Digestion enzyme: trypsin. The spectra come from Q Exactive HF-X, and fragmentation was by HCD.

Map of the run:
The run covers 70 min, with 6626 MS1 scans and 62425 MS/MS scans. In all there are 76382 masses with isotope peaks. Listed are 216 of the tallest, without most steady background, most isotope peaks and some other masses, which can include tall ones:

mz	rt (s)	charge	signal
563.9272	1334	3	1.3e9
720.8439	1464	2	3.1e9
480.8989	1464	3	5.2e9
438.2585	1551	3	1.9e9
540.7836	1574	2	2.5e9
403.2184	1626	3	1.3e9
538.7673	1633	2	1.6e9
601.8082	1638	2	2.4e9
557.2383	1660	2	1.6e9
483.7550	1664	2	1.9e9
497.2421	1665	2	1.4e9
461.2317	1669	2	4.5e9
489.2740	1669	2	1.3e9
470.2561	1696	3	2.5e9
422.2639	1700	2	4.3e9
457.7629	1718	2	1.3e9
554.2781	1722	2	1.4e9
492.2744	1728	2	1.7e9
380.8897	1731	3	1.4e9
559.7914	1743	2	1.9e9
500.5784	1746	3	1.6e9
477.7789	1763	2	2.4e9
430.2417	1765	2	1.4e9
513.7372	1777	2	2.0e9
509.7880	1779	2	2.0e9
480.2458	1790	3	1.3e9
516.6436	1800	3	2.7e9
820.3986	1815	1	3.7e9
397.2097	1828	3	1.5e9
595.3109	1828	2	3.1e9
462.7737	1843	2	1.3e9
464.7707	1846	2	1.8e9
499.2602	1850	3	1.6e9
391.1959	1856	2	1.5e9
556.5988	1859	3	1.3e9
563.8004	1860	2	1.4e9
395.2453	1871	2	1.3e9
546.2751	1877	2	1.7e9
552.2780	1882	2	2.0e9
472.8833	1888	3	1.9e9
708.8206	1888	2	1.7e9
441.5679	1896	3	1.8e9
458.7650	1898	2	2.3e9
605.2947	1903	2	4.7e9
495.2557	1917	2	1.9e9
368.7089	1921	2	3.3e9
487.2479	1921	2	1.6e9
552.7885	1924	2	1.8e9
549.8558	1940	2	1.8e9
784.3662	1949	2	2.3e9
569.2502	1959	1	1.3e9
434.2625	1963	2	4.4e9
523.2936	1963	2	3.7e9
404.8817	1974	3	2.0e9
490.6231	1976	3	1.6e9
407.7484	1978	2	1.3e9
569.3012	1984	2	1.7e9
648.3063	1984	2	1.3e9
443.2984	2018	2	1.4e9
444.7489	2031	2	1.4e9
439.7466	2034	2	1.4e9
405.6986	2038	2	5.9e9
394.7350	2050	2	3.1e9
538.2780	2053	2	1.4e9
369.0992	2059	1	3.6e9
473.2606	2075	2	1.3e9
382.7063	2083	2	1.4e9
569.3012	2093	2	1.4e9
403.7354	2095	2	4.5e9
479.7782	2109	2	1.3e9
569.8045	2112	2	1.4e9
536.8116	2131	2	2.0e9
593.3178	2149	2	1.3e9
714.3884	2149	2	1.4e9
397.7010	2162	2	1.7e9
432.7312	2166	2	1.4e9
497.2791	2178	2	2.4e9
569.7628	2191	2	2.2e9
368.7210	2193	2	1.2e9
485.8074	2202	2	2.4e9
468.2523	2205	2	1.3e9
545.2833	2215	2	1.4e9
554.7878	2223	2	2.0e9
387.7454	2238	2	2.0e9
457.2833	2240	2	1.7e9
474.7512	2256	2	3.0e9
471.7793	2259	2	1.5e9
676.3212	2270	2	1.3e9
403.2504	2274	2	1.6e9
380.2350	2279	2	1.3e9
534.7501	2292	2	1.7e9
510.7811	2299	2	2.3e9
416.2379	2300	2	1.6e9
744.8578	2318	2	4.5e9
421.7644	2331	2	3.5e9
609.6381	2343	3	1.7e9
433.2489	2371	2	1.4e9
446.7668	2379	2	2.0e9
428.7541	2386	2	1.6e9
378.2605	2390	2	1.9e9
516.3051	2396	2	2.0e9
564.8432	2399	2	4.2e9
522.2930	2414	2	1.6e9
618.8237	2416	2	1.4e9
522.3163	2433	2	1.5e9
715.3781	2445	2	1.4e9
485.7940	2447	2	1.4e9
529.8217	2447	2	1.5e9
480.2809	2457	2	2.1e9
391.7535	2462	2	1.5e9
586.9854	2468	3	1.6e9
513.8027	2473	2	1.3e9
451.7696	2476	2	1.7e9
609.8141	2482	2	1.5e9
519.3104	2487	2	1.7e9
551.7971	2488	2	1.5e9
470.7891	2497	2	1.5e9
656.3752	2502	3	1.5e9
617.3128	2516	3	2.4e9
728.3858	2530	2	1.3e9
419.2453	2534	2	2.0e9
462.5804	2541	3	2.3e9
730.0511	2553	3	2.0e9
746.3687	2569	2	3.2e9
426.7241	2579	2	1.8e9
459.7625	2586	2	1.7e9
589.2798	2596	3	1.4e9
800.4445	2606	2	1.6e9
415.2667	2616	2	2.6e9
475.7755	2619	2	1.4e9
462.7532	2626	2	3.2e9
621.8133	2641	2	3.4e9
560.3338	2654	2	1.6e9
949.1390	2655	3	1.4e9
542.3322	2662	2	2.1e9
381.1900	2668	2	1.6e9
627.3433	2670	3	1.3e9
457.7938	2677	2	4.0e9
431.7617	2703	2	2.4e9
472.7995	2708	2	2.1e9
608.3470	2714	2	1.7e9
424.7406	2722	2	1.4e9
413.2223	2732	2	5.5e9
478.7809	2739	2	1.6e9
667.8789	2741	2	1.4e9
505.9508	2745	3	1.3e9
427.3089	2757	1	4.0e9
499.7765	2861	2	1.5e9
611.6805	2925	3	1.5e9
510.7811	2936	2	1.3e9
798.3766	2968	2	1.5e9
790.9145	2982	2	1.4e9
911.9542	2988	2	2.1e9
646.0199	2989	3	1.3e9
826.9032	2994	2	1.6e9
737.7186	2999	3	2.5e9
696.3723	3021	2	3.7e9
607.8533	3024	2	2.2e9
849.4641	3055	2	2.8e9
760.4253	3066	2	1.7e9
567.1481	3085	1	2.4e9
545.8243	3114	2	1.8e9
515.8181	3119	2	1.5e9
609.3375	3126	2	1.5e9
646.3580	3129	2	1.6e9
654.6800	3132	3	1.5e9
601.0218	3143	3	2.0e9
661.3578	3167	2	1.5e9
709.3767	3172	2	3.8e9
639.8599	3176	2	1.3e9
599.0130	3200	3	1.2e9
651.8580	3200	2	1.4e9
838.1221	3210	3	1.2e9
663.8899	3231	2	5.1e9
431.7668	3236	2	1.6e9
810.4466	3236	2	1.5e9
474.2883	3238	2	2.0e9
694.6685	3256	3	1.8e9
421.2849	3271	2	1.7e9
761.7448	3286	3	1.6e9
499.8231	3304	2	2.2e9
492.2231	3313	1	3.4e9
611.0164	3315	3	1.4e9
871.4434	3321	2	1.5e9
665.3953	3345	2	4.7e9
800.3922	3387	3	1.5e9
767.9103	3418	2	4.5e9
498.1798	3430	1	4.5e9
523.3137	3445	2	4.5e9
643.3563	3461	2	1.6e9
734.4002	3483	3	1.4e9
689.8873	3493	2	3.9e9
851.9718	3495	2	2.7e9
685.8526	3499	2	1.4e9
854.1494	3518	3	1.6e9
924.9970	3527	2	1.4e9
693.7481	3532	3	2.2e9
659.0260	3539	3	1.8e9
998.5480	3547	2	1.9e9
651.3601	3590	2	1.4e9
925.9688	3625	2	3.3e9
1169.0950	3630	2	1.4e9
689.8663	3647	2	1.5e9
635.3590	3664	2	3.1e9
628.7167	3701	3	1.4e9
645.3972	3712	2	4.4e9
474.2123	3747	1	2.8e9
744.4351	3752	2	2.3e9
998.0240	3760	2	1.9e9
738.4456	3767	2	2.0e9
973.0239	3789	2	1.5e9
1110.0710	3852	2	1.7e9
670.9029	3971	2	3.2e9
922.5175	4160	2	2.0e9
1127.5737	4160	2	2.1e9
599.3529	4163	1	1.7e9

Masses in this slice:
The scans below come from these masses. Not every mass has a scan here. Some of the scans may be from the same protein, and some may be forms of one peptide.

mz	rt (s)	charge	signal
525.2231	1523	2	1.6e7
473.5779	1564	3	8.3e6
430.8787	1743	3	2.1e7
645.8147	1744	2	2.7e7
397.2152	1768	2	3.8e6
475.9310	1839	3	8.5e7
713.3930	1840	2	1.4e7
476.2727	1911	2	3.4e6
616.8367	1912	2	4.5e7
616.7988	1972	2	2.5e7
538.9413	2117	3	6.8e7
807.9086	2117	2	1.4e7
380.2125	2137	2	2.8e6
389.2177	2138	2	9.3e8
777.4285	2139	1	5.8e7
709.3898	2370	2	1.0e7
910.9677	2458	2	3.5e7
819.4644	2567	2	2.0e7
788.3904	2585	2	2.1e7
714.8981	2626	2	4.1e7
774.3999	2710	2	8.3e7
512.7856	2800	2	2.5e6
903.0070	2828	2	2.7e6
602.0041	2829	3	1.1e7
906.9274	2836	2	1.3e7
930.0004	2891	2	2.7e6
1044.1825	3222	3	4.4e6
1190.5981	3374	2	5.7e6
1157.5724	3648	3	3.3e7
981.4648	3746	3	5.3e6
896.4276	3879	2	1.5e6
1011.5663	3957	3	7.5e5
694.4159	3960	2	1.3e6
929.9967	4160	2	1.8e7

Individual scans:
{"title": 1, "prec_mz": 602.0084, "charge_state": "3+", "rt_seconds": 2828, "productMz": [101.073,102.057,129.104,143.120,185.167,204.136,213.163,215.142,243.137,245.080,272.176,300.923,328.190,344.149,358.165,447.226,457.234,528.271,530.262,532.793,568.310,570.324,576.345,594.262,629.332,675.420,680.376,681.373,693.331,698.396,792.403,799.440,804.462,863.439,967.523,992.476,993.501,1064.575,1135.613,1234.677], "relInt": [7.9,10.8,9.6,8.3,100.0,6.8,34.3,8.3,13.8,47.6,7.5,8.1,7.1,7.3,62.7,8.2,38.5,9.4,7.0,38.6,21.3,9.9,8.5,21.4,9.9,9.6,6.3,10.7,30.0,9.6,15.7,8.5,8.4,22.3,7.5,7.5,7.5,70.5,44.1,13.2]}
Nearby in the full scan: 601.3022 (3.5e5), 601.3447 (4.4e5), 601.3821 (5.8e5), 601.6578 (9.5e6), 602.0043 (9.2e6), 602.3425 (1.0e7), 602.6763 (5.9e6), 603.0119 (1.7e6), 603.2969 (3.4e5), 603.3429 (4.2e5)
Annotated peaks: 576.35 y5, 675.42 y6 +V, 804.46 y7 +E, 967.52 y8 +Y, 1064.58 y9 +P, 532.79 y9(2+), 1135.61 y10 +A, 568.31 y10(2+), 1234.68 y11 +V, 213.16 b2 +IV, 328.19 b3 +D, 457.23 b4 +E, 570.32 b5 +L, 129.10 y1-H2O, 185.17 a2, 215.14 int EL-CO, 243.14 int EL, 245.08 int DE, 344.15 int VDE, 358.17 int DEL, 102.06 imm E
Top hit: IVDELVAPYEVEATKK, probability 90%
Source protein: Thioesterase (RAK27_02505, A0AAW9JLU3)
Probably co-isolated: QKEIAQLEAVVM(ox)NEGK (3+), giving 204.14 y2, 447.23 y4, 594.26 y5, 693.33 y6, 698.40 b6, 792.40 y7, 863.44 y8

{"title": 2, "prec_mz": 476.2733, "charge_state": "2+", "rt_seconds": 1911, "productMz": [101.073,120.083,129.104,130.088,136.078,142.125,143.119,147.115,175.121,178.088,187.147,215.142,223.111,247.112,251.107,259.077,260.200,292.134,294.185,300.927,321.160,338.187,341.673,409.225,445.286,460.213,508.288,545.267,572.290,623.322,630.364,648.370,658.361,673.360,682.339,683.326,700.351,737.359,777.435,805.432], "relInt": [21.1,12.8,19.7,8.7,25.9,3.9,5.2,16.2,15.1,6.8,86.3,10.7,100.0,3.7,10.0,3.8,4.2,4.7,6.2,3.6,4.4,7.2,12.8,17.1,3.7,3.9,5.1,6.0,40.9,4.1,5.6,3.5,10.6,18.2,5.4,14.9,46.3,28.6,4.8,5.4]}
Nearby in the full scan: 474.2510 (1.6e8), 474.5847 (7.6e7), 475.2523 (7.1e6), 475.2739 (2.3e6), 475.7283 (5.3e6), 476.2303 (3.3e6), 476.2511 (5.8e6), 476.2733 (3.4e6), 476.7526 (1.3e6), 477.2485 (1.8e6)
Annotated peaks: 147.12 y1 +K, 294.19 y2 +F, 658.36 b6, 805.43 b7 +F, 129.10 y1-H2O, 130.09 y1-NH3, 630.36 a6, 777.44 a7, 120.08 imm F
Top hit: RASETLFK, probability 90%
Source protein: Tetratricopeptide repeat protein (RAK27_17525, A0AAW9K0T1)

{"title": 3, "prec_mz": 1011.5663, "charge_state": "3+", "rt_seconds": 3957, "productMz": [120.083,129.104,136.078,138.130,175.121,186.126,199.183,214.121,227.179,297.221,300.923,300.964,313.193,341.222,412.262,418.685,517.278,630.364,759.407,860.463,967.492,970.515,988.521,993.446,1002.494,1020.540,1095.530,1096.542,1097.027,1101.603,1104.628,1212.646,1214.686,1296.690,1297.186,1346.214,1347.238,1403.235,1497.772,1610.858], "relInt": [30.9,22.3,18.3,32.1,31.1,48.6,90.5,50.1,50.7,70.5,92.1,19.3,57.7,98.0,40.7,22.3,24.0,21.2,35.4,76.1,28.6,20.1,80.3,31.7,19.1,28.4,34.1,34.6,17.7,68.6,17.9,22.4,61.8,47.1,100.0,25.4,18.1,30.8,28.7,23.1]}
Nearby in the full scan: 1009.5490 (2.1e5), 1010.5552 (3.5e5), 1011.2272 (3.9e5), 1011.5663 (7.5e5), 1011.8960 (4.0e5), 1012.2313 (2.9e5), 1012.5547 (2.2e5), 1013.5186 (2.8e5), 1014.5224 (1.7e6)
Annotated peaks: 175.12 y1 +R, 517.28 y4 +NVE, 630.36 y5 +I, 759.41 y6 +E, 860.46 y7 +T, 988.52 y8 +Q, 1101.60 y9 +L, 1214.69 y10 +I, 1296.69 y23(2+), 1346.21 y24(2+) +V, 1403.24 y25(2+) +N, 227.18 b2 +LL, 341.22 b3 +N, 970.52 y8-H2O, 199.18 a2, 186.13 int NV-CO, 214.12 int NV, 1297.19 y23(2+) M+1
Top hit: LLNVGDDVVAQHGLSWIILQTEINVER selected as M+1, probability 90%
Source protein: Thioesterase (RAK27_02505, A0AAW9JLU3)

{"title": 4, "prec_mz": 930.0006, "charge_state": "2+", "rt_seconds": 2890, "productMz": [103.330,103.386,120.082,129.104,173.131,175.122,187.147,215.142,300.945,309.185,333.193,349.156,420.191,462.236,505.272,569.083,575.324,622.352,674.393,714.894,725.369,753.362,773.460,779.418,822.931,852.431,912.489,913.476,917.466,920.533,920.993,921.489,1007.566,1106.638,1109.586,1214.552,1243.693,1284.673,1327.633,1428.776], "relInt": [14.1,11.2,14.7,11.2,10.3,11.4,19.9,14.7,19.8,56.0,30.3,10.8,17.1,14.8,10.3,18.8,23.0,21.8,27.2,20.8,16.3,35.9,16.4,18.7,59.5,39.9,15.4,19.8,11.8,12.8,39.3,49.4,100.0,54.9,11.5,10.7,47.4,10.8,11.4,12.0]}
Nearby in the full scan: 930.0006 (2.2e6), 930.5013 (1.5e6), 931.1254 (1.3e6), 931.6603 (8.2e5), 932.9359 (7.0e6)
Annotated peaks: 175.12 y1 +R, 333.19 y3 +GT, 462.24 y4 +E, 575.32 y5 +L, 674.39 y6 +V, 773.46 y7 +V, 920.53 y8 +F, 1007.57 y9 +S, 1106.64 y10 +V, 1243.69 y11 +H, 622.35 y11(2+), 1428.78 y13 +GQ, 714.89 y13(2+), 779.42 y14(2+) +E, 822.93 y15(2+) +S, 215.14 b2 +TL, 753.36 b7, 852.43 b8 +V, 1284.67 b12, 187.15 a2, 725.37 a7, 920.99 precursor-H2O(2+), 921.49 precursor-NH3(2+), 120.08 imm F
Top hit: TLSEGQHVSFVVLEGTR, probability 99%
Source protein: Cold shock domain-containing protein (RAK27_17735, A0AAW9K3Z0)

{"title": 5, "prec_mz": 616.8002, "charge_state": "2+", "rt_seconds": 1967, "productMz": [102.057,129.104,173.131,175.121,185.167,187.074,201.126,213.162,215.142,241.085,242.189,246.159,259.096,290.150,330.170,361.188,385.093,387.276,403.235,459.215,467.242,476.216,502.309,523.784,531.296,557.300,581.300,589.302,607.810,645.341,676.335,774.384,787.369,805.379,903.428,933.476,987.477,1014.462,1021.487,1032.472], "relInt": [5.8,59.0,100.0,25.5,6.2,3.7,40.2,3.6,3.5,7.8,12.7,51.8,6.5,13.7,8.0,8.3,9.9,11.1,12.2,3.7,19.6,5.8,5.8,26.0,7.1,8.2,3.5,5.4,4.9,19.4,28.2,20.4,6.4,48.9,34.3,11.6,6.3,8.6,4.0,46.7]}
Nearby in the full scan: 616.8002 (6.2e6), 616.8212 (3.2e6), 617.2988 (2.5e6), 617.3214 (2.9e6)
Annotated peaks: 175.12 y1 +R, 290.15 y2 +D, 403.24 y3 +L, 531.30 y4 +Q, 645.34 y5 +N, 774.38 y6 +E, 903.43 y7 +E, 1032.47 y8 +E, 201.13 b2 +SL, 330.17 b3 +E, 459.22 b4 +E, 1014.46 y8-H2O, 173.13 a2, 241.09 int EE-H2O, 259.10 int EE, 102.06 imm E
Top hit: SLEEENQLDR, probability 99%
Source protein: Tetratricopeptide repeat protein (RAK27_17525, A0AAW9K0T1)
Probably co-isolated: ADLKESIDDAR (2+), giving 187.07 b2, 246.16 y2, 361.19 y3, 476.22 y4, 557.30 b5, 589.30 y5, 676.34 y6, 805.38 y7, 933.48 y8, 987.48 b9

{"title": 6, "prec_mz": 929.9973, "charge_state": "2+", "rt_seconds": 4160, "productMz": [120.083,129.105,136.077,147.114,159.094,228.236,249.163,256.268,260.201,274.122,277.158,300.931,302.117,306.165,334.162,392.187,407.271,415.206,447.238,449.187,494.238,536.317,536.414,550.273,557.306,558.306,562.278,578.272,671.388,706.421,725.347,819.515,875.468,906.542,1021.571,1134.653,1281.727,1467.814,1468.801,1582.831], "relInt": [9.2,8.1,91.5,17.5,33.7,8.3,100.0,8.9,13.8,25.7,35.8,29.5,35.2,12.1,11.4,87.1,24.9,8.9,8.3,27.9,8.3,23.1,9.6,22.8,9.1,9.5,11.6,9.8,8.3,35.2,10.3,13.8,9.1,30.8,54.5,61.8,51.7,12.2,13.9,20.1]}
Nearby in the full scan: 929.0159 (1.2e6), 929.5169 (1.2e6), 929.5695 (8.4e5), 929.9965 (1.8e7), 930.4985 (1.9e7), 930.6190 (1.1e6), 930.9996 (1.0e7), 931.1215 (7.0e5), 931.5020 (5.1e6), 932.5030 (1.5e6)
Annotated peaks: 147.11 y1 +K, 260.20 y2 +I, 407.27 y3 +F, 536.32 y4 +E, 706.42 y6 +GL, 819.52 y7 +L, 906.54 y8 +S, 1021.57 y9 +D, 1134.65 y10 +L, 1281.73 y11 +F, 1467.81 y12 +W, 1582.83 y13 +D, 277.16 b2 +YL, 392.19 b3 +D, 578.27 b4 +W, 725.35 b5 +F, 129.11 y1-H2O, 249.16 a2, 550.27 a4, 274.12 int DW-CO, 302.12 int DW, 306.17 int WF-CO, 334.16 int WF, 415.21 int LDW, 449.19 int DWF, 562.28 int LDWF, 120.08 imm F, 136.08 imm Y, 159.09 imm W
Top hit: YLDWFLDSLGLEFIK, probability 99%
Source protein: Thioesterase (RAK27_02505, A0AAW9JLU3)

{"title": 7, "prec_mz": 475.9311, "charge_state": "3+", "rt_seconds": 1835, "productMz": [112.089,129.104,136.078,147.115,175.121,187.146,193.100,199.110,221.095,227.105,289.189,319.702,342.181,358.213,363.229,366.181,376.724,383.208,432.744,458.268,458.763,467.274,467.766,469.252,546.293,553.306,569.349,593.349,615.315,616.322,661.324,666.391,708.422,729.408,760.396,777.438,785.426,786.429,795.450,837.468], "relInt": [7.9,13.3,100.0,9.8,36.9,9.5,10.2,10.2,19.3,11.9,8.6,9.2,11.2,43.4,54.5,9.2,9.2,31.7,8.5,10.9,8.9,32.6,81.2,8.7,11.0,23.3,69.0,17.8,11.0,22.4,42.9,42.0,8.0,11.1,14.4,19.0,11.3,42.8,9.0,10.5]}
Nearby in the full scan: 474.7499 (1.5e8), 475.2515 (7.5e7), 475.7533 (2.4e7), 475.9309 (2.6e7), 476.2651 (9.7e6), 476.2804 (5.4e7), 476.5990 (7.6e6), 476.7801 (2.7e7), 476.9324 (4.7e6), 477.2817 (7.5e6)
Annotated peaks: 147.12 y1 +K, 289.19 y3 +AA, 546.29 y5 +QE, 661.32 y6 +D, 760.40 y7 +V, 199.11 b2 +TP, 553.31 b5 +KPE, 666.39 b6 +I, 129.10 y1-H2O
Top hit: TPKPEIVDQEAAK, probability 99%
Source protein: Thioesterase (RAK27_02505, A0AAW9JLU3)

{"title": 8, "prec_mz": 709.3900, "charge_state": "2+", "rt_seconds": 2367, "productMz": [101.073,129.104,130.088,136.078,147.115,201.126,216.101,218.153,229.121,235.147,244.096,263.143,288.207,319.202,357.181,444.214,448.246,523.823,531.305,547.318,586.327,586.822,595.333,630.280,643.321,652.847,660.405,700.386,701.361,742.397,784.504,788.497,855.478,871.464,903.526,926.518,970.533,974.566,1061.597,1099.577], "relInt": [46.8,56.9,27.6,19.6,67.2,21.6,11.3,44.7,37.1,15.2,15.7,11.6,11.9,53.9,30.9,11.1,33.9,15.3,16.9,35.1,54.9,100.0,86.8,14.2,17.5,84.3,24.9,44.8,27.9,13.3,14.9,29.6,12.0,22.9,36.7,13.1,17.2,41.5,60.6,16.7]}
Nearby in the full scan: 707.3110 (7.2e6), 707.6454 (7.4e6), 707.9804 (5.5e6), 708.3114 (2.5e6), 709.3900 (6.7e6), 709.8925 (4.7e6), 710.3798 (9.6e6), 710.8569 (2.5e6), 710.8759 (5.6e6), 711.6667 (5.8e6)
Annotated peaks: 147.12 y1 +K, 218.15 y2 +A, 319.20 y3 +T, 448.25 y4 +E, 547.32 y5 +V, 660.41 y6 +I, 788.50 y7 +K, 903.53 y8 +D, 974.57 y9 +A, 1061.60 y10 +S, 531.31 y10(2+), 595.33 y11(2+) +Q, 652.85 y12(2+) +D, 229.12 b2 +LD, 357.18 b3 +Q, 444.21 b4 +S, 630.28 b6 +AD, 871.46 b8 +KI, 970.53 b9 +V, 1099.58 b10 +E, 129.10 y1-H2O, 130.09 y1-NH3, 586.33 y11-H2O(2+), 586.82 y11-NH3(2+), 201.13 a2, 700.39 precursor-H2O(2+), 216.10 int QS, 244.10 int DQ, 101.07 imm Q
Top hit: LDQSADKIVETAK, probability 99%
Source protein: Small ribosomal subunit protein uS10 (rpsJ, A0AAW9K159)

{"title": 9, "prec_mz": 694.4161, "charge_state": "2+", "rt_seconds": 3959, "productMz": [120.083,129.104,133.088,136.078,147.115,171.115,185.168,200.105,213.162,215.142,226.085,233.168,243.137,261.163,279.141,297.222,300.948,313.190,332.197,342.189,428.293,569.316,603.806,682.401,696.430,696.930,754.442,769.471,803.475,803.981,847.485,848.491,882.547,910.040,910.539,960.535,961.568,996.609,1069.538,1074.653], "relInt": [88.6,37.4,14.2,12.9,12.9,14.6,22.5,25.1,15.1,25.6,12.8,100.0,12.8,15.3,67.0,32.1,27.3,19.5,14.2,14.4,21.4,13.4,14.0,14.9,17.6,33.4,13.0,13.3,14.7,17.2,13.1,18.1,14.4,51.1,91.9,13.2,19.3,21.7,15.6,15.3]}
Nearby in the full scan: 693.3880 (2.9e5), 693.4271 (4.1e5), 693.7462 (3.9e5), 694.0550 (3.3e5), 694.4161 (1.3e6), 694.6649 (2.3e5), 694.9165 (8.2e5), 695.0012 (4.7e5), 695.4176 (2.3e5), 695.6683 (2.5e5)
Annotated peaks: 279.14 y2 +M(ox)L, 960.54 y8, 428.29 b4, 769.47 b7 +PML, 882.55 b8 +L, 996.61 b9 +N, 215.14 y2-CH4SO
Top hit: KISVPMLLNIM(ox)L, probability 85%
Source protein: Thioesterase (RAK27_02505, A0AAW9JLU3)

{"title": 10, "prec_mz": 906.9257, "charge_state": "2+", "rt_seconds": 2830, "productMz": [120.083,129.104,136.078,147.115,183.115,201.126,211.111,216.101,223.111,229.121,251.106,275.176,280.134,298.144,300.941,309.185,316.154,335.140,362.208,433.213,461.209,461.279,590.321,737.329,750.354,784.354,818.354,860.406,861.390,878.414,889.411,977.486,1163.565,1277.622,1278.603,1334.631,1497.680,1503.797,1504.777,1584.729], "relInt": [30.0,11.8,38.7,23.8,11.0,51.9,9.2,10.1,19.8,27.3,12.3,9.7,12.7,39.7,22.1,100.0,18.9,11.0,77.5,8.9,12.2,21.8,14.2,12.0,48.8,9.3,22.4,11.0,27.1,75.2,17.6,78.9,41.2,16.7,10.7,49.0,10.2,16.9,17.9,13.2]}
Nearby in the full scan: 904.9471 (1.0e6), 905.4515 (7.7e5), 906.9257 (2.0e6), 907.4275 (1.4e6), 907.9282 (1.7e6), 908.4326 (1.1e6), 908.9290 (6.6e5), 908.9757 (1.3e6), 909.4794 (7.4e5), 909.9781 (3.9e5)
Annotated peaks: 147.12 y1 +K, 275.18 y2 +Q, 362.21 y3 +S, 461.28 y4 +V, 590.32 y5 +E, 750.35 y6 +C(cam), 878.41 y7 +Q, 977.49 y8 +V, 1163.57 y9 +W, 1334.63 y11 +GN, 1584.73 y13 +SY, 229.12 b2 +EV, 316.15 b3 +S, 129.10 y1-H2O, 860.41 y7-H2O, 861.39 y7-NH3, 784.35 y13-NH3(2+), 211.11 b2-H2O, 298.14 b3-H2O, 461.21 b4-H2O, 818.35 b7-H2O, 201.13 a2, 216.10 int SQ, 223.11 int SY-CO, 251.11 int SY, 335.14 int YGN, 136.08 imm Y
Top hit: EVSYGNWVQC(cam)EVSQK, probability 99%
Source protein: Thioesterase (RAK27_02505, A0AAW9JLU3)

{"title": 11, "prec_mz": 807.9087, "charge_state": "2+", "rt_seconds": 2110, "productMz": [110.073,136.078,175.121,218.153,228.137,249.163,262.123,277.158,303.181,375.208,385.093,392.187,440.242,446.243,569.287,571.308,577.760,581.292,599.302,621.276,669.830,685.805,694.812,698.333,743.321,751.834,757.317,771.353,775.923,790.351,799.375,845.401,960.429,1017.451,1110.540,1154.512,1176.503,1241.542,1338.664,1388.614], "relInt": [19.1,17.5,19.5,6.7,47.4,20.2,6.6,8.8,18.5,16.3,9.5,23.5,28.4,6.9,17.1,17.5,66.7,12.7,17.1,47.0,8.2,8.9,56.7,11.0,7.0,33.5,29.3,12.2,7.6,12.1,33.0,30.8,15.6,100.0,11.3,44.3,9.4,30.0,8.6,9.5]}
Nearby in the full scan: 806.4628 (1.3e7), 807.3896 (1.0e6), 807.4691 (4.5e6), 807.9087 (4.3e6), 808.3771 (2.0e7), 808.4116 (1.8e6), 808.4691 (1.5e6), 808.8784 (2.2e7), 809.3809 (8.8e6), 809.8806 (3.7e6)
Annotated peaks: 218.15 y2 +AK, 446.24 y4 +NN, 1110.54 y10, 1338.66 y12 +DI, 669.83 y12(2+), 277.16 b2 +YL, 392.19 b3 +D, 249.16 a2, 110.07 imm H, 136.08 imm Y
Top hit: YLDIDANQHVNNAK, probability 90%
Source protein: Thioesterase (RAK27_02505, A0AAW9JLU3)
Probably co-isolated: LNFSHGDFEEHGAR (2+), giving 175.12 y1, 228.14 b2, 303.18 y3, 375.21 b3, 440.24 y4, 569.29 y5, 599.30 b5, 698.33 y6, 771.35 b7, 845.40 y7, 960.43 y8, 1017.45 y9, 1154.51 y10, 1176.50 b10, 1241.54 y11, 1388.61 y12

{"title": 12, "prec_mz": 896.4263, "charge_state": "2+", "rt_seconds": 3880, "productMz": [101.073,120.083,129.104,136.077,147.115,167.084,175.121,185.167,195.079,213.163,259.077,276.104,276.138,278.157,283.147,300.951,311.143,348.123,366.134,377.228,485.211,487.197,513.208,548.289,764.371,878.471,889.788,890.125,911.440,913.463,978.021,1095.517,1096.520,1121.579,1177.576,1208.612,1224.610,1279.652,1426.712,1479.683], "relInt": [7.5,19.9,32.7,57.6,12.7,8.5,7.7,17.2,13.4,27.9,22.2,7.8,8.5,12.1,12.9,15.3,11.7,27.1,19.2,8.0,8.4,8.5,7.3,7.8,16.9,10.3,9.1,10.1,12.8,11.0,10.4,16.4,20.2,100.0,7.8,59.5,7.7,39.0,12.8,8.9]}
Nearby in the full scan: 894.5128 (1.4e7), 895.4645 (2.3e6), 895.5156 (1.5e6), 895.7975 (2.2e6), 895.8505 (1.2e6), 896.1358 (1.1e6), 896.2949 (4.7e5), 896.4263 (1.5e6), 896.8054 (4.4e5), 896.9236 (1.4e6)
Annotated peaks: 175.12 y1 +R, 548.29 y4 +MEL, 764.37 y6 +SE, 911.44 y7 +F, 1121.58 y9 +PL, 1208.61 y10 +S, 1279.65 y11 +A, 1426.71 y12 +F, 366.13 b3 +N(deam)SY, 513.21 b4 +F, 348.12 b3-H2O, 485.21 a4, 283.15 int YF-CO, 311.14 int YF, 120.08 imm F, 136.08 imm Y
Top hit: N(deam)SYFASPLFSEMELR, probability 95%
Source protein: Nucleoside 2-deoxyribosyltransferase (RAK27_02775, A0AAW9JZJ4)

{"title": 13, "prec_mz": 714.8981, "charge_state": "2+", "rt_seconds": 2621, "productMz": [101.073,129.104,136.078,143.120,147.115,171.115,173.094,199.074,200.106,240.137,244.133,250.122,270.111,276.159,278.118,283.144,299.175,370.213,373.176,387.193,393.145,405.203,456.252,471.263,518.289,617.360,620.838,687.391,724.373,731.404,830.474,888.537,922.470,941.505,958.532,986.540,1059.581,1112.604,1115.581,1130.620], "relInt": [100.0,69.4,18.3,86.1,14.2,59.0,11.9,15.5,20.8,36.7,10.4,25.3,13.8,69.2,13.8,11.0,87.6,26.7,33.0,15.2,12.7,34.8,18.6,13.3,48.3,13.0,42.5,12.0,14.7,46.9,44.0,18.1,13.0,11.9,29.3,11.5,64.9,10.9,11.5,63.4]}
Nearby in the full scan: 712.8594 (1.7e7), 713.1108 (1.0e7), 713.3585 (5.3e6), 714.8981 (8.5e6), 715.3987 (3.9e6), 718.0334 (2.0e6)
Annotated peaks: 276.16 y2 +KE, 405.20 y3 +E, 518.29 y4 +L, 617.36 y5 +V, 731.40 y6 +N, 830.47 y7 +V, 958.53 y8 +Q, 1059.58 y9 +T, 1130.62 y10 +A, 171.12 b2 +GL, 299.18 b3 +Q, 370.21 b4 +A, 471.26 b5 +T, 387.19 y3-H2O, 941.51 y8-NH3, 1112.60 y10-H2O, 620.84 y11-H2O(2+), 143.12 a2, 173.09 int AT, 200.11 int QA, 456.25 int NVLE, 101.07 imm Q
Top hit: GLQATQVNVLEKE, probability 99%
Source protein: Cold shock domain-containing protein (RAK27_17735, A0AAW9K3Z0)

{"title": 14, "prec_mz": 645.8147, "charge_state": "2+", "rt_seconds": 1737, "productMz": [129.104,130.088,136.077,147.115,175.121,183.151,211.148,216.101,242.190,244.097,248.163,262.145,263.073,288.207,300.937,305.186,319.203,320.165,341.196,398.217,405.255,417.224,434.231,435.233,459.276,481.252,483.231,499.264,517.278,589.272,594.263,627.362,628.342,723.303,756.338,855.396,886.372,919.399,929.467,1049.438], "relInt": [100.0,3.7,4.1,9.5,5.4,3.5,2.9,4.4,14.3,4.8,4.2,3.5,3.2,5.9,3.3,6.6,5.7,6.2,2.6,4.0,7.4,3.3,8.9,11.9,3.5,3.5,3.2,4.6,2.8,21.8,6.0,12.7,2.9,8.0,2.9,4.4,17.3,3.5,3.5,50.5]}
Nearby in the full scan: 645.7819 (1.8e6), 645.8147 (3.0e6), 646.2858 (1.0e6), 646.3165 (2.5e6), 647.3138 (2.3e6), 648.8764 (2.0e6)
Annotated peaks: 147.12 y1 +K, 248.16 y2 +T, 319.20 y3 +A, 434.23 y4 +D, 594.26 y5 +C(cam), 723.30 y6 +E, 886.37 y7 +Y, 1049.44 y8 +Y, 589.27 y9(2+) +K, 242.19 b2 +IK, 405.26 b3 +Y, 129.10 y1-H2O, 130.09 y1-NH3, 136.08 imm Y
Top hit: IKYYEC(cam)DATK, probability 99%
Source protein: Thioesterase (RAK27_02505, A0AAW9JLU3)

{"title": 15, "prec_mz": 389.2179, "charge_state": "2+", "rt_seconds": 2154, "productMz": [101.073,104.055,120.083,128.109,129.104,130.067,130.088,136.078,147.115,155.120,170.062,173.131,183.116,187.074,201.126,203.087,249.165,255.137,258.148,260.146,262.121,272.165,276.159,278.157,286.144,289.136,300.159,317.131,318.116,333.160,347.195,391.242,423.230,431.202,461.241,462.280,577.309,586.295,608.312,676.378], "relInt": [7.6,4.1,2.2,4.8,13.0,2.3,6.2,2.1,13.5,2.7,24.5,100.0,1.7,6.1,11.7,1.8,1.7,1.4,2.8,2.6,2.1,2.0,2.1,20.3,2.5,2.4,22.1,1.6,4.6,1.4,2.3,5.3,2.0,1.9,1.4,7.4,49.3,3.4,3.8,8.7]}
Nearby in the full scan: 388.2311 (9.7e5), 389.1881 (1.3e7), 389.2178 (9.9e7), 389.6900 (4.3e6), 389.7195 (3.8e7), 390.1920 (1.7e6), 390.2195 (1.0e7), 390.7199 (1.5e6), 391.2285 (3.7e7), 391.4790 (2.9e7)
Annotated peaks: 147.12 y1 +K, 278.16 y2 +M, 391.24 y3 +L, 462.28 y4 +A, 577.31 y5 +D, 676.38 y6 +V, 201.13 b2 +TV, 129.10 y1-H2O, 130.09 y1-NH3, 260.15 y2-H2O, 183.12 b2-H2O, 173.13 a2, 187.07 int DA, 286.14 int VDA, 300.16 int DAL, 431.20 int DALM, 104.06 imm M
Top hit: TVDALMK, probability 99%
Source protein: Small ribosomal subunit protein uS10 (rpsJ, A0AAW9K159)

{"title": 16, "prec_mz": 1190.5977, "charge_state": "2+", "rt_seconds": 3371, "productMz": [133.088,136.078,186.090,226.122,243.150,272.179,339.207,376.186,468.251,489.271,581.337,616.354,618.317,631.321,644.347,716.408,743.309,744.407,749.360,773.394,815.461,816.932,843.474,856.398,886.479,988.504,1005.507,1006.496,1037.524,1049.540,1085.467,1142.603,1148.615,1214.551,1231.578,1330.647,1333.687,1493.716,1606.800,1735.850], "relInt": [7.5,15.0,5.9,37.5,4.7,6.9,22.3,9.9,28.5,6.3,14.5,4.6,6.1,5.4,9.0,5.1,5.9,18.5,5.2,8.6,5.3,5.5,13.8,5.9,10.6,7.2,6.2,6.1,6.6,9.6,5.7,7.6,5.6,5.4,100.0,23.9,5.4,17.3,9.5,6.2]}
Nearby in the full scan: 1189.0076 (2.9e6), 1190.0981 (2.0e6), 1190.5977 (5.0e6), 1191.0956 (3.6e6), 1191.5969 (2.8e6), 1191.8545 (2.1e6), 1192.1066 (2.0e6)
Annotated peaks: 376.19 y3 +NDK, 489.27 y4 +I, 618.32 y5 +E, 749.36 y6 +M, 1231.58 y10, 1330.65 y11 +V, 1493.72 y12 +Y, 1606.80 y13 +L, 1735.85 y14 +E, 1037.52 y17(2+) +PQL, 644.35 b6, 773.39 b7 +E, 886.48 b8 +L, 1049.54 b9 +Y, 1148.62 b10 +V, 1214.55 y10-NH3, 616.35 a6, 226.12 int PQ, 339.21 int PQL, 468.25 int PQLE, 581.34 int PQLEL, 743.31 int PQEQME, 744.41 int PQLELY, 136.08 imm Y
Top hit: AAYPQLELYVPQEQMEINDK selected as M+1, probability 99%
Source protein: Nucleoside 2-deoxyribosyltransferase (RAK27_02775, A0AAW9JZJ4)

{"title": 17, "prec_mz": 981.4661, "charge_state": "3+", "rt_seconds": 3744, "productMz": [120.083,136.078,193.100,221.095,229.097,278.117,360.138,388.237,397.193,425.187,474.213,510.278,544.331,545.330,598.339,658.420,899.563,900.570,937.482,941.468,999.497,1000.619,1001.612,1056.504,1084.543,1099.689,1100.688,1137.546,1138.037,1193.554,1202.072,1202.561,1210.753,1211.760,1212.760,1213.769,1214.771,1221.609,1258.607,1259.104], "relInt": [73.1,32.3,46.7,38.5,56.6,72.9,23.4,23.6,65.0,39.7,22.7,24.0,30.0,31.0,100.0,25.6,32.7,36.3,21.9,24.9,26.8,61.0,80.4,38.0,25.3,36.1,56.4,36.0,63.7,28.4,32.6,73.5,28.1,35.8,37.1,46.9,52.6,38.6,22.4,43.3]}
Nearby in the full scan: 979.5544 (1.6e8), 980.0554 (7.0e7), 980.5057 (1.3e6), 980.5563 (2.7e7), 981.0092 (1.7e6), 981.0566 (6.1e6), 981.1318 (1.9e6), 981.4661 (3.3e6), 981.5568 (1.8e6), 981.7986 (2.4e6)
Annotated peaks: 937.48 y9, 1084.54 y10 +F, 1221.61 y11 +H, 941.47 y17(2+), 1137.55 y20(2+) +YND, 1258.61 y22(2+) +IE, 221.10 b2 +GY, 278.12 b3 +G, 425.19 b4 +F, 1138.04 b20(2+), 1202.56 b21(2+) +E, 1193.55 b21-H2O(2+), 193.10 a2, 397.19 a4, 120.08 imm F, 136.08 imm Y, 1259.10 y22(2+) M+1
Top hit: GYGFIEYNDGEDLFVHFTGIEGEGFK selected as M+2, probability 75%; alternatively GYGFIEYN(deam)DGEDLFVHFTGIEGEGFK selected as M+1, probability 10%
A deamidated peptide is hard to tell from a heavier isotope of the unmodified one.
Source protein: Cold shock domain-containing protein (RAK27_17735, A0AAW9K3Z0)

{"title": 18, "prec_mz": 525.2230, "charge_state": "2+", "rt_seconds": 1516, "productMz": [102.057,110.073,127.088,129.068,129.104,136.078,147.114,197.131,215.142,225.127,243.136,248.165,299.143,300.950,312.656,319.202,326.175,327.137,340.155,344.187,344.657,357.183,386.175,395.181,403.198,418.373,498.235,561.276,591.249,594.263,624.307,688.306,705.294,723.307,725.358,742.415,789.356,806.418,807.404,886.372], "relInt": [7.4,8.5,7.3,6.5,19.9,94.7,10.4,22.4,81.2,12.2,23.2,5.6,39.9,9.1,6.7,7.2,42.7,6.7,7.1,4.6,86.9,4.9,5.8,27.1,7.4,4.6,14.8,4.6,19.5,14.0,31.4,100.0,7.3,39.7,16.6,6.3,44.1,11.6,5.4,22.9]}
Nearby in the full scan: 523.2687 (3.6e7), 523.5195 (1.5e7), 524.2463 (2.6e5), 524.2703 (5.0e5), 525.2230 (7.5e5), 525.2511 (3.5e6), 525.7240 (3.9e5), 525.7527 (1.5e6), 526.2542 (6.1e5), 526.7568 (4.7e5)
Against scan 14, this peptide measures about 241.18 Da lighter. Recurring here: scan 14's y1, y2, y3, y5, y6 and y7.
Annotated peaks: 147.11 y1 +K, 248.17 y2 +T, 319.20 y3 +A, 594.26 y5 +C(cam)D, 723.31 y6 +E, 886.37 y7 +Y, 327.14 b2 +YY, 129.10 y1-H2O, 705.29 y6-H2O, 299.14 a2, 102.06 imm E, 136.08 imm Y
Top hit: YYEC(cam)DATK, probability 99%
Source protein: Thioesterase (RAK27_02505, A0AAW9JLU3)

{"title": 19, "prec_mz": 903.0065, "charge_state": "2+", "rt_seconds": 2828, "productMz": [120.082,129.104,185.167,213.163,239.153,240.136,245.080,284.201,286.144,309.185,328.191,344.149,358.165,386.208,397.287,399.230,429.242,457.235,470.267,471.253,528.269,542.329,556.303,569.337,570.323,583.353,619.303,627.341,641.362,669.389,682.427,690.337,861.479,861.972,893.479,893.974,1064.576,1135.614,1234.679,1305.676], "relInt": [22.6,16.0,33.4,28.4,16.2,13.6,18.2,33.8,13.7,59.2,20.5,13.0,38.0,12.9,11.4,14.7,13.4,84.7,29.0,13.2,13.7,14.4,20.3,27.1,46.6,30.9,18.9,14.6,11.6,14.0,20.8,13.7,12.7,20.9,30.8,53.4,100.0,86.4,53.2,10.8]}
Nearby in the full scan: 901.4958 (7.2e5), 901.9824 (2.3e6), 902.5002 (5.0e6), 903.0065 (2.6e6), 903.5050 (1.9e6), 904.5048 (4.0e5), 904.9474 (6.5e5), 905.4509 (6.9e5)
Annotated peaks: 1064.58 y9, 1135.61 y10 +A, 1234.68 y11 +V, 213.16 b2 +IV, 328.19 b3 +D, 457.24 b4 +E, 570.32 b5 +L, 669.39 b6 +V, 129.10 y1-H2O, 185.17 a2, 429.24 a4, 542.33 a5, 245.08 int DE, 284.20 int LVA, 344.15 int VDE, 358.17 int DEL
Top hit: IVDELVAPYEVEATKK selected as M+1, probability 90%
Source protein: Thioesterase (RAK27_02505, A0AAW9JLU3)

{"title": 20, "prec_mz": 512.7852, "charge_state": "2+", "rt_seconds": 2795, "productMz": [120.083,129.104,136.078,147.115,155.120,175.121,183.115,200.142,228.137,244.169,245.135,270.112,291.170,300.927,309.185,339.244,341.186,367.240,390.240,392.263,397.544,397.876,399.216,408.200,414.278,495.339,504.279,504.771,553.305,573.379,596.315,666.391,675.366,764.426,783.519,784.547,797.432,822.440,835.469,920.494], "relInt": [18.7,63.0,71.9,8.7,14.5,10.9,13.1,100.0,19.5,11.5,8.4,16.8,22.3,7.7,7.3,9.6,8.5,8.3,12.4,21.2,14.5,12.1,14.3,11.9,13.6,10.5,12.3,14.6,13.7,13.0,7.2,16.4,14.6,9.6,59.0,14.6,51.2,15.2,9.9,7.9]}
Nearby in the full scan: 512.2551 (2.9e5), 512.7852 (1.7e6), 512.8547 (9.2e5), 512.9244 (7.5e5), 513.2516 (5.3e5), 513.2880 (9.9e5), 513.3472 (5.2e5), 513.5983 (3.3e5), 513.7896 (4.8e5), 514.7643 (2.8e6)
Annotated peaks: 147.12 y1 +K, 291.17 y3 +SG, 390.24 y4 +V, 553.31 y5 +Y, 666.39 y6 +L, 797.43 y7 +M, 399.22 y7(2+), 228.14 b2 +NI, 129.10 y1-H2O, 200.14 a2, 245.14 int IM, 408.20 int MLY, 136.08 imm Y
Top hit: NIMLYVSGK, probability 99%
Source protein: Thioesterase (RAK27_02505, A0AAW9JLU3)

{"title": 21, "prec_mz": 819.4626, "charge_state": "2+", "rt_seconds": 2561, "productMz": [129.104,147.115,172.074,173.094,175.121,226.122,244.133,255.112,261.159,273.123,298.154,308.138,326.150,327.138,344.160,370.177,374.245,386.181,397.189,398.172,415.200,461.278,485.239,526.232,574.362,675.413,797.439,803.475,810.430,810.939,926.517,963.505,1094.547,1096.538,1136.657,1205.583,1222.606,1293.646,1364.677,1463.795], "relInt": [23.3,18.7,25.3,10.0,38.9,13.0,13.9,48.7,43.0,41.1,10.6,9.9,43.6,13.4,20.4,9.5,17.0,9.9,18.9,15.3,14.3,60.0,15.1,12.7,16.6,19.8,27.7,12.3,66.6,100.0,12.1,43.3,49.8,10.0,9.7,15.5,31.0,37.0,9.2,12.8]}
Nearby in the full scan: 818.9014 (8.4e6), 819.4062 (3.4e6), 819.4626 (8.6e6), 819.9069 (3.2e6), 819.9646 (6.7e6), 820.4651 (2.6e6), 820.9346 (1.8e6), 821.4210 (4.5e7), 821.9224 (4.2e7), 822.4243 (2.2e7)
Annotated peaks: 175.12 y1 +R, 926.52 b10, 1136.66 b12 +PL, 1463.80 b15 +PTE, 485.24 y4-NH3, 298.15 b3-NH3, 810.94 precursor-NH3(2+)
Top hit: RTGASVSGPIPLPTER, probability 60%
Source protein: Small ribosomal subunit protein uS10 (rpsJ, A0AAW9K159), if the peptide is right

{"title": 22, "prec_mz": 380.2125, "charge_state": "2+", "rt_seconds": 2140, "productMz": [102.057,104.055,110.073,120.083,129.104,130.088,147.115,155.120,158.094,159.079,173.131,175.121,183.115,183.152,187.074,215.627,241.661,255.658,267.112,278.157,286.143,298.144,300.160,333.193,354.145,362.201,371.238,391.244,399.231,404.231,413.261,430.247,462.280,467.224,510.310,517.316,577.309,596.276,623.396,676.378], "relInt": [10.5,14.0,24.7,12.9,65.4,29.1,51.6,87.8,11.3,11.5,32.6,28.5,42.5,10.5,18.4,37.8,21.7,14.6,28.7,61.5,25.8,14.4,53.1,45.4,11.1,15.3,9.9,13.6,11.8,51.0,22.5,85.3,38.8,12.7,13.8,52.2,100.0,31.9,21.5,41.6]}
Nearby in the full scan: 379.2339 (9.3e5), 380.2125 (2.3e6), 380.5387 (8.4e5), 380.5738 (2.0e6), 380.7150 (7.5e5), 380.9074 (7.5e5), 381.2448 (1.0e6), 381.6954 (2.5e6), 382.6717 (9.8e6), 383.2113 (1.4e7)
Annotated peaks: nothing assigned
Top hit: unassigned

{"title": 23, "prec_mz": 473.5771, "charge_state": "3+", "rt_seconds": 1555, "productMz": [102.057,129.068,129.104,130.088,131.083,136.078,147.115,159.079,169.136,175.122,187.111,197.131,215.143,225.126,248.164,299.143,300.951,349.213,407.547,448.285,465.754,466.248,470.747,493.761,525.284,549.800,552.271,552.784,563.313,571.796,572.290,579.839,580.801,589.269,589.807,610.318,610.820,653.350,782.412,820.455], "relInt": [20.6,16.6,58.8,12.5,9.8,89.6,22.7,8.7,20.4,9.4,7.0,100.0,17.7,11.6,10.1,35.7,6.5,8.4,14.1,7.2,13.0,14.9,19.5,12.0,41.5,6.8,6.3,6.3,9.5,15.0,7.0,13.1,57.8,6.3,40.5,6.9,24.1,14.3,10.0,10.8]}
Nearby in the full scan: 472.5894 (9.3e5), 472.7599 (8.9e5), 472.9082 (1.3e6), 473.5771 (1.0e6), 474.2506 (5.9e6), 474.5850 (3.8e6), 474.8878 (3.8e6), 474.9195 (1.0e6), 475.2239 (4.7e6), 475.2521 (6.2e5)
Annotated peaks: 147.12 y1 +K, 589.27 y9(2+), 130.09 y1-NH3, 215.14 y4-H2O(2+), 136.08 imm Y
Top hit: IKYYEC(cam)DATKK, probability 60%
Source protein: Thioesterase (RAK27_02505, A0AAW9JLU3), if the peptide is right

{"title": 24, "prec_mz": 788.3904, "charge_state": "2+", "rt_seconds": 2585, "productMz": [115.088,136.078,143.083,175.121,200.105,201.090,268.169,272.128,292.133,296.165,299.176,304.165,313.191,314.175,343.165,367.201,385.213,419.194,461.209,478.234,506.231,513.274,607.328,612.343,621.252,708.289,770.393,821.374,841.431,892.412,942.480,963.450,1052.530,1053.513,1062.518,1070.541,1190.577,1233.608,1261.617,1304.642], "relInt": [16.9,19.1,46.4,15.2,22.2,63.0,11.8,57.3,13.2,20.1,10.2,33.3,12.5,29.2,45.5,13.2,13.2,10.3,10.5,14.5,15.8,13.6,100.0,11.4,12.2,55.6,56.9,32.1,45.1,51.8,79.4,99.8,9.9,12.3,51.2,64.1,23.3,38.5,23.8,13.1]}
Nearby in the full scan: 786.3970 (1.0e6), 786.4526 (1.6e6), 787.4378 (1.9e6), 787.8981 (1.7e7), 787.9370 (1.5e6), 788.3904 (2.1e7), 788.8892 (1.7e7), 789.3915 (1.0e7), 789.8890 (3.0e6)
Annotated peaks: 175.12 y1 +R, 607.33 y5, 770.39 y6 +Y, 841.43 y7 +A, 942.48 y8 +T, 1070.54 y9 +Q, 1233.61 y10 +Y, 1304.64 y11 +A, 143.08 b2 +AA, 272.13 b3 +E, 343.17 b4 +A, 506.23 b5 +Y, 1052.53 y9-H2O, 1053.51 y9-NH3, 115.09 a2, 478.23 a5, 292.13 int YQ, 136.08 imm Y
Top hit: AAEAYQTAYPSFTR, probability 99%
Source protein: Tetratricopeptide repeat protein (RAK27_17525, A0AAW9K0T1)
Probably co-isolated: EAIAQVAAISSDDER (2+), giving 201.09 b2, 304.17 y2, 314.18 b3, 385.21 b4, 419.19 y3, 513.27 b5, 612.34 b6, 621.25 y5, 708.29 y6, 821.37 y7, 892.41 y8, 963.45 y9, 1062.52 y10, 1190.58 y11, 1261.62 y12

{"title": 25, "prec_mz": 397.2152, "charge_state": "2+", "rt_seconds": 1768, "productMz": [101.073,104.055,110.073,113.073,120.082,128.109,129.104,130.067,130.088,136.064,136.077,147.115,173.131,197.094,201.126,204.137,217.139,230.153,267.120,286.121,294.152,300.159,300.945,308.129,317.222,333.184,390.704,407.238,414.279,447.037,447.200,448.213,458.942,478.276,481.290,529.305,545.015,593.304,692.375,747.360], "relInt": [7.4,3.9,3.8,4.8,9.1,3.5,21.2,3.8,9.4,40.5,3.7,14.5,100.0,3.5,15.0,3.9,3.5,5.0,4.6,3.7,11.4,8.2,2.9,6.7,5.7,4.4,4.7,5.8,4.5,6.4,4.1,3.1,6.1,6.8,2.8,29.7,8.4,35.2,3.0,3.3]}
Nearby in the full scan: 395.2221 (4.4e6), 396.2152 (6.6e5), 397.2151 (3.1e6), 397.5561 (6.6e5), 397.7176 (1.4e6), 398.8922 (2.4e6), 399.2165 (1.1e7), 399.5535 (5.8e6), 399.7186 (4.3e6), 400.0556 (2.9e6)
Compared with scan 15, this peptide measures about 15.99 Da heavier. Shared peaks include scan 15's b2 and y1. Shifted by that mass: scan 15's y2 to 294.15, y3 to 407.24, y4 to 478.28, y5 to 593.30, y6 to 692.38.
Annotated peaks: 147.12 y1 +K, 294.15 y2 +M(ox), 407.24 y3 +L, 478.28 y4 +A, 593.30 y5 +D, 692.38 y6 +V, 201.13 b2 +TV, 129.10 y1-H2O, 130.09 y1-NH3, 230.15 y2-CH4SO, 414.28 y4-CH4SO, 529.31 y5-CH4SO, 173.13 a2, 300.16 int DAL, 447.20 int DALM(ox), 104.06 imm M
Top hit: TVDALM(ox)K, probability 99%
Source protein: Small ribosomal subunit protein uS10 (rpsJ, A0AAW9K159)

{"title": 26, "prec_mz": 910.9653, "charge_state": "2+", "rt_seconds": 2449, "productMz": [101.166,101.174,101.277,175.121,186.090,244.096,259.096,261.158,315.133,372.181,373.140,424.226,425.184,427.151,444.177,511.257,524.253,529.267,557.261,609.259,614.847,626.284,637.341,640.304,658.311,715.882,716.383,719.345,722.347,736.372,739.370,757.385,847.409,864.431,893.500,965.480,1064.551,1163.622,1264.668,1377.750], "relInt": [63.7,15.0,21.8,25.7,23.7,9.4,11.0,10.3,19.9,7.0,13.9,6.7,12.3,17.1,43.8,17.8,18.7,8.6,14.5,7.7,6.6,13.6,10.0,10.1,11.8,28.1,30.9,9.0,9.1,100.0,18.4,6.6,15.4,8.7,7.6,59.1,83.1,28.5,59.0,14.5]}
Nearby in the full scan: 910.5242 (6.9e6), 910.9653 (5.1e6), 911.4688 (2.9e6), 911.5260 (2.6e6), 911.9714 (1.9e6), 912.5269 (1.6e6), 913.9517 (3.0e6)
Annotated peaks: 261.16 y2 +NK, 424.23 y3 +Y, 511.26 y4 +S, 736.37 y6 +PQ, 864.43 y7 +Q, 965.48 y8 +T, 1064.55 y9 +V, 1163.62 y10 +V, 1264.67 y11 +T, 1377.75 y12 +I, 186.09 b2 +AN, 315.13 b3 +E, 444.18 b4 +E, 557.26 b5 +I, 658.31 b6 +T, 757.39 b7 +V, 719.35 y6-NH3, 847.41 y7-NH3, 427.15 b4-NH3, 640.30 b6-H2O, 739.37 b7-H2O, 529.27 a5, 244.10 int NE, 259.10 int EE, 372.18 int EEI, 373.14 int NEE
Top hit: ANEEITVVTQPQSYNK, probability 99%
Source protein: Thioesterase (RAK27_02505, A0AAW9JLU3)

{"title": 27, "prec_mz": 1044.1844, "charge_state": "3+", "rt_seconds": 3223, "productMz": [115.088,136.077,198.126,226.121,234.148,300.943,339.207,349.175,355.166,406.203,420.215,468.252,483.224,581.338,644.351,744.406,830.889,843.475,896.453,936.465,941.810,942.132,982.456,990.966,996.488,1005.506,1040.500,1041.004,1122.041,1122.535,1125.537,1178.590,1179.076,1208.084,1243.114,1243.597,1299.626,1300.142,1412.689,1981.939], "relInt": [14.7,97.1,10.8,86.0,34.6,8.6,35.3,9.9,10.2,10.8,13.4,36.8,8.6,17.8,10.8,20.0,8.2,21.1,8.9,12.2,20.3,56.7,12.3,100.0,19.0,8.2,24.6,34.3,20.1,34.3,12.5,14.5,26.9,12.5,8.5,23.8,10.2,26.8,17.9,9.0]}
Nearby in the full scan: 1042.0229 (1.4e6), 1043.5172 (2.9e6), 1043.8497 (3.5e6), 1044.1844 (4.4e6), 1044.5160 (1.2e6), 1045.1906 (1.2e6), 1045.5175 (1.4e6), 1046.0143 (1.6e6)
Annotated peaks: 234.15 y2 +SK, 349.18 y3 +D, 420.22 y4 +A, 896.45 y8, 1125.54 y10 +ND, 990.97 y17(2+), 1040.50 y18(2+) +V, 1122.04 y19(2+) +Y, 1178.59 y20(2+) +L, 1243.11 y21(2+) +E, 1299.63 y22(2+) +L, 644.35 b6, 982.46 y17-NH3(2+), 115.09 a2, 339.21 int PQL, 355.17 int PQE, 406.20 int ELY, 468.25 int PQLE, 483.22 int PQEQ, 581.34 int PQLEL, 744.41 int PQLELY, 136.08 imm Y, 1041.00 y18(2+) M+1, 1122.54 y19(2+) M+1
Top hit: AAYPQLELYVPQEQMEINDKNAYADSK selected as M+2, probability 90%
Source protein: Nucleoside 2-deoxyribosyltransferase (RAK27_02775, A0AAW9JZJ4)

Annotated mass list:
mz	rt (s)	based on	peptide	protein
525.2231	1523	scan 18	YYEC(cam)DATK	Thioesterase (A0AAW9JLU3)
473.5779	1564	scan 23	IKYYEC(cam)DATKK (uncertain)	Thioesterase (A0AAW9JLU3), if the peptide is right
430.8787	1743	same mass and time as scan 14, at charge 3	IKYYEC(cam)DATK	Thioesterase (A0AAW9JLU3)
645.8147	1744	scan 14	IKYYEC(cam)DATK	Thioesterase (A0AAW9JLU3)
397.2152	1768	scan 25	TVDALM(ox)K	rpsJ
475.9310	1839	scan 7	TPKPEIVDQEAAK	Thioesterase (A0AAW9JLU3)
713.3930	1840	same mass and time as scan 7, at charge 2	TPKPEIVDQEAAK	Thioesterase (A0AAW9JLU3)
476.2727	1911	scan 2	RASETLFK	Tetratricopeptide repeat protein (A0AAW9K0T1)
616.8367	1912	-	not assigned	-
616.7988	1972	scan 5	SLEEENQLDR	Tetratricopeptide repeat protein (A0AAW9K0T1)
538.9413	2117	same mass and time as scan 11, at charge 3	YLDIDANQHVNNAK	Thioesterase (A0AAW9JLU3)
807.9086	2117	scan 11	YLDIDANQHVNNAK	Thioesterase (A0AAW9JLU3)
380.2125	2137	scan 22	not assigned	-
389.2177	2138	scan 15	TVDALMK	rpsJ
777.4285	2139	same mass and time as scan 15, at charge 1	TVDALMK	rpsJ
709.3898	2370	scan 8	LDQSADKIVETAK	rpsJ
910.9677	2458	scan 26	ANEEITVVTQPQSYNK	Thioesterase (A0AAW9JLU3)
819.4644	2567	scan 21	RTGASVSGPIPLPTER (uncertain)	rpsJ, if the peptide is right
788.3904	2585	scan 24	AAEAYQTAYPSFTR	Tetratricopeptide repeat protein (A0AAW9K0T1)
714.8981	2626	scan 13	GLQATQVNVLEKE	Cold shock domain-containing protein (A0AAW9K3Z0)
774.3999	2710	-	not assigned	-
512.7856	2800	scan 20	NIMLYVSGK	Thioesterase (A0AAW9JLU3)
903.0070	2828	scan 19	IVDELVAPYEVEATKK selected as M+1	Thioesterase (A0AAW9JLU3)
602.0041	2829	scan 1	IVDELVAPYEVEATKK	Thioesterase (A0AAW9JLU3)
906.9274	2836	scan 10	EVSYGNWVQC(cam)EVSQK	Thioesterase (A0AAW9JLU3)
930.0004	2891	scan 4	TLSEGQHVSFVVLEGTR	Cold shock domain-containing protein (A0AAW9K3Z0)
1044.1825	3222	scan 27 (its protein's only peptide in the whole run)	AAYPQLELYVPQEQMEINDKNAYADSK selected as M+2	Nucleoside 2-deoxyribosyltransferase (A0AAW9JZJ4) (rests on one peptide)
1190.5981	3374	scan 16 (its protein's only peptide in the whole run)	AAYPQLELYVPQEQMEINDK selected as M+1	Nucleoside 2-deoxyribosyltransferase (A0AAW9JZJ4) (rests on one peptide)
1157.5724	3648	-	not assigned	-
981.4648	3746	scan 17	GYGFIEYNDGEDLFVHFTGIEGEGFK selected as M+2 (uncertain)	Cold shock domain-containing protein (A0AAW9K3Z0)
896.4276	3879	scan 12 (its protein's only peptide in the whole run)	N(deam)SYFASPLFSEMELR	Nucleoside 2-deoxyribosyltransferase (A0AAW9JZJ4) (rests on one peptide)
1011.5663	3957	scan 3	LLNVGDDVVAQHGLSWIILQTEINVER selected as M+1	Thioesterase (A0AAW9JLU3)
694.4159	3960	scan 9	KISVPMLLNIM(ox)L	Thioesterase (A0AAW9JLU3)
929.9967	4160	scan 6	YLDWFLDSLGLEFIK	Thioesterase (A0AAW9JLU3)

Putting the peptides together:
- Scans 1, 3, 6, 7, 9, 10, 11, 14, 18, 19, 20 and 26: 11 peptides of Thioesterase (RAK27_02505, A0AAW9JLU3). These scans cover residues 12-38, 42-68, 72-87, 124-139, 143-155, 163-191 and 205-219 of its 249 residues. Scan 23 may belong here too.
- Scans 2, 5 and 24: 3 peptides of Tetratricopeptide repeat protein (RAK27_17525, A0AAW9K0T1). These scans cover residues 222-229, 247-256 and 359-372 of its 421 residues.
- Scans 4, 13 and 17: 3 peptides of Cold shock domain-containing protein (RAK27_17735, A0AAW9K3Z0). These scans cover residues 14-69 of its 69 residues.
- Scans 8, 15 and 25: 2 peptides of Small ribosomal subunit protein uS10 (rpsJ, A0AAW9K159). These scans cover residues 18-30 and 83-89 of its 102 residues. Scan 21 may belong here too.
- Scans 12, 16 and 27: 3 peptides of Nucleoside 2-deoxyribosyltransferase (RAK27_02775, A0AAW9JZJ4). These scans cover residues 4-18 and 29-55 of its 158 residues.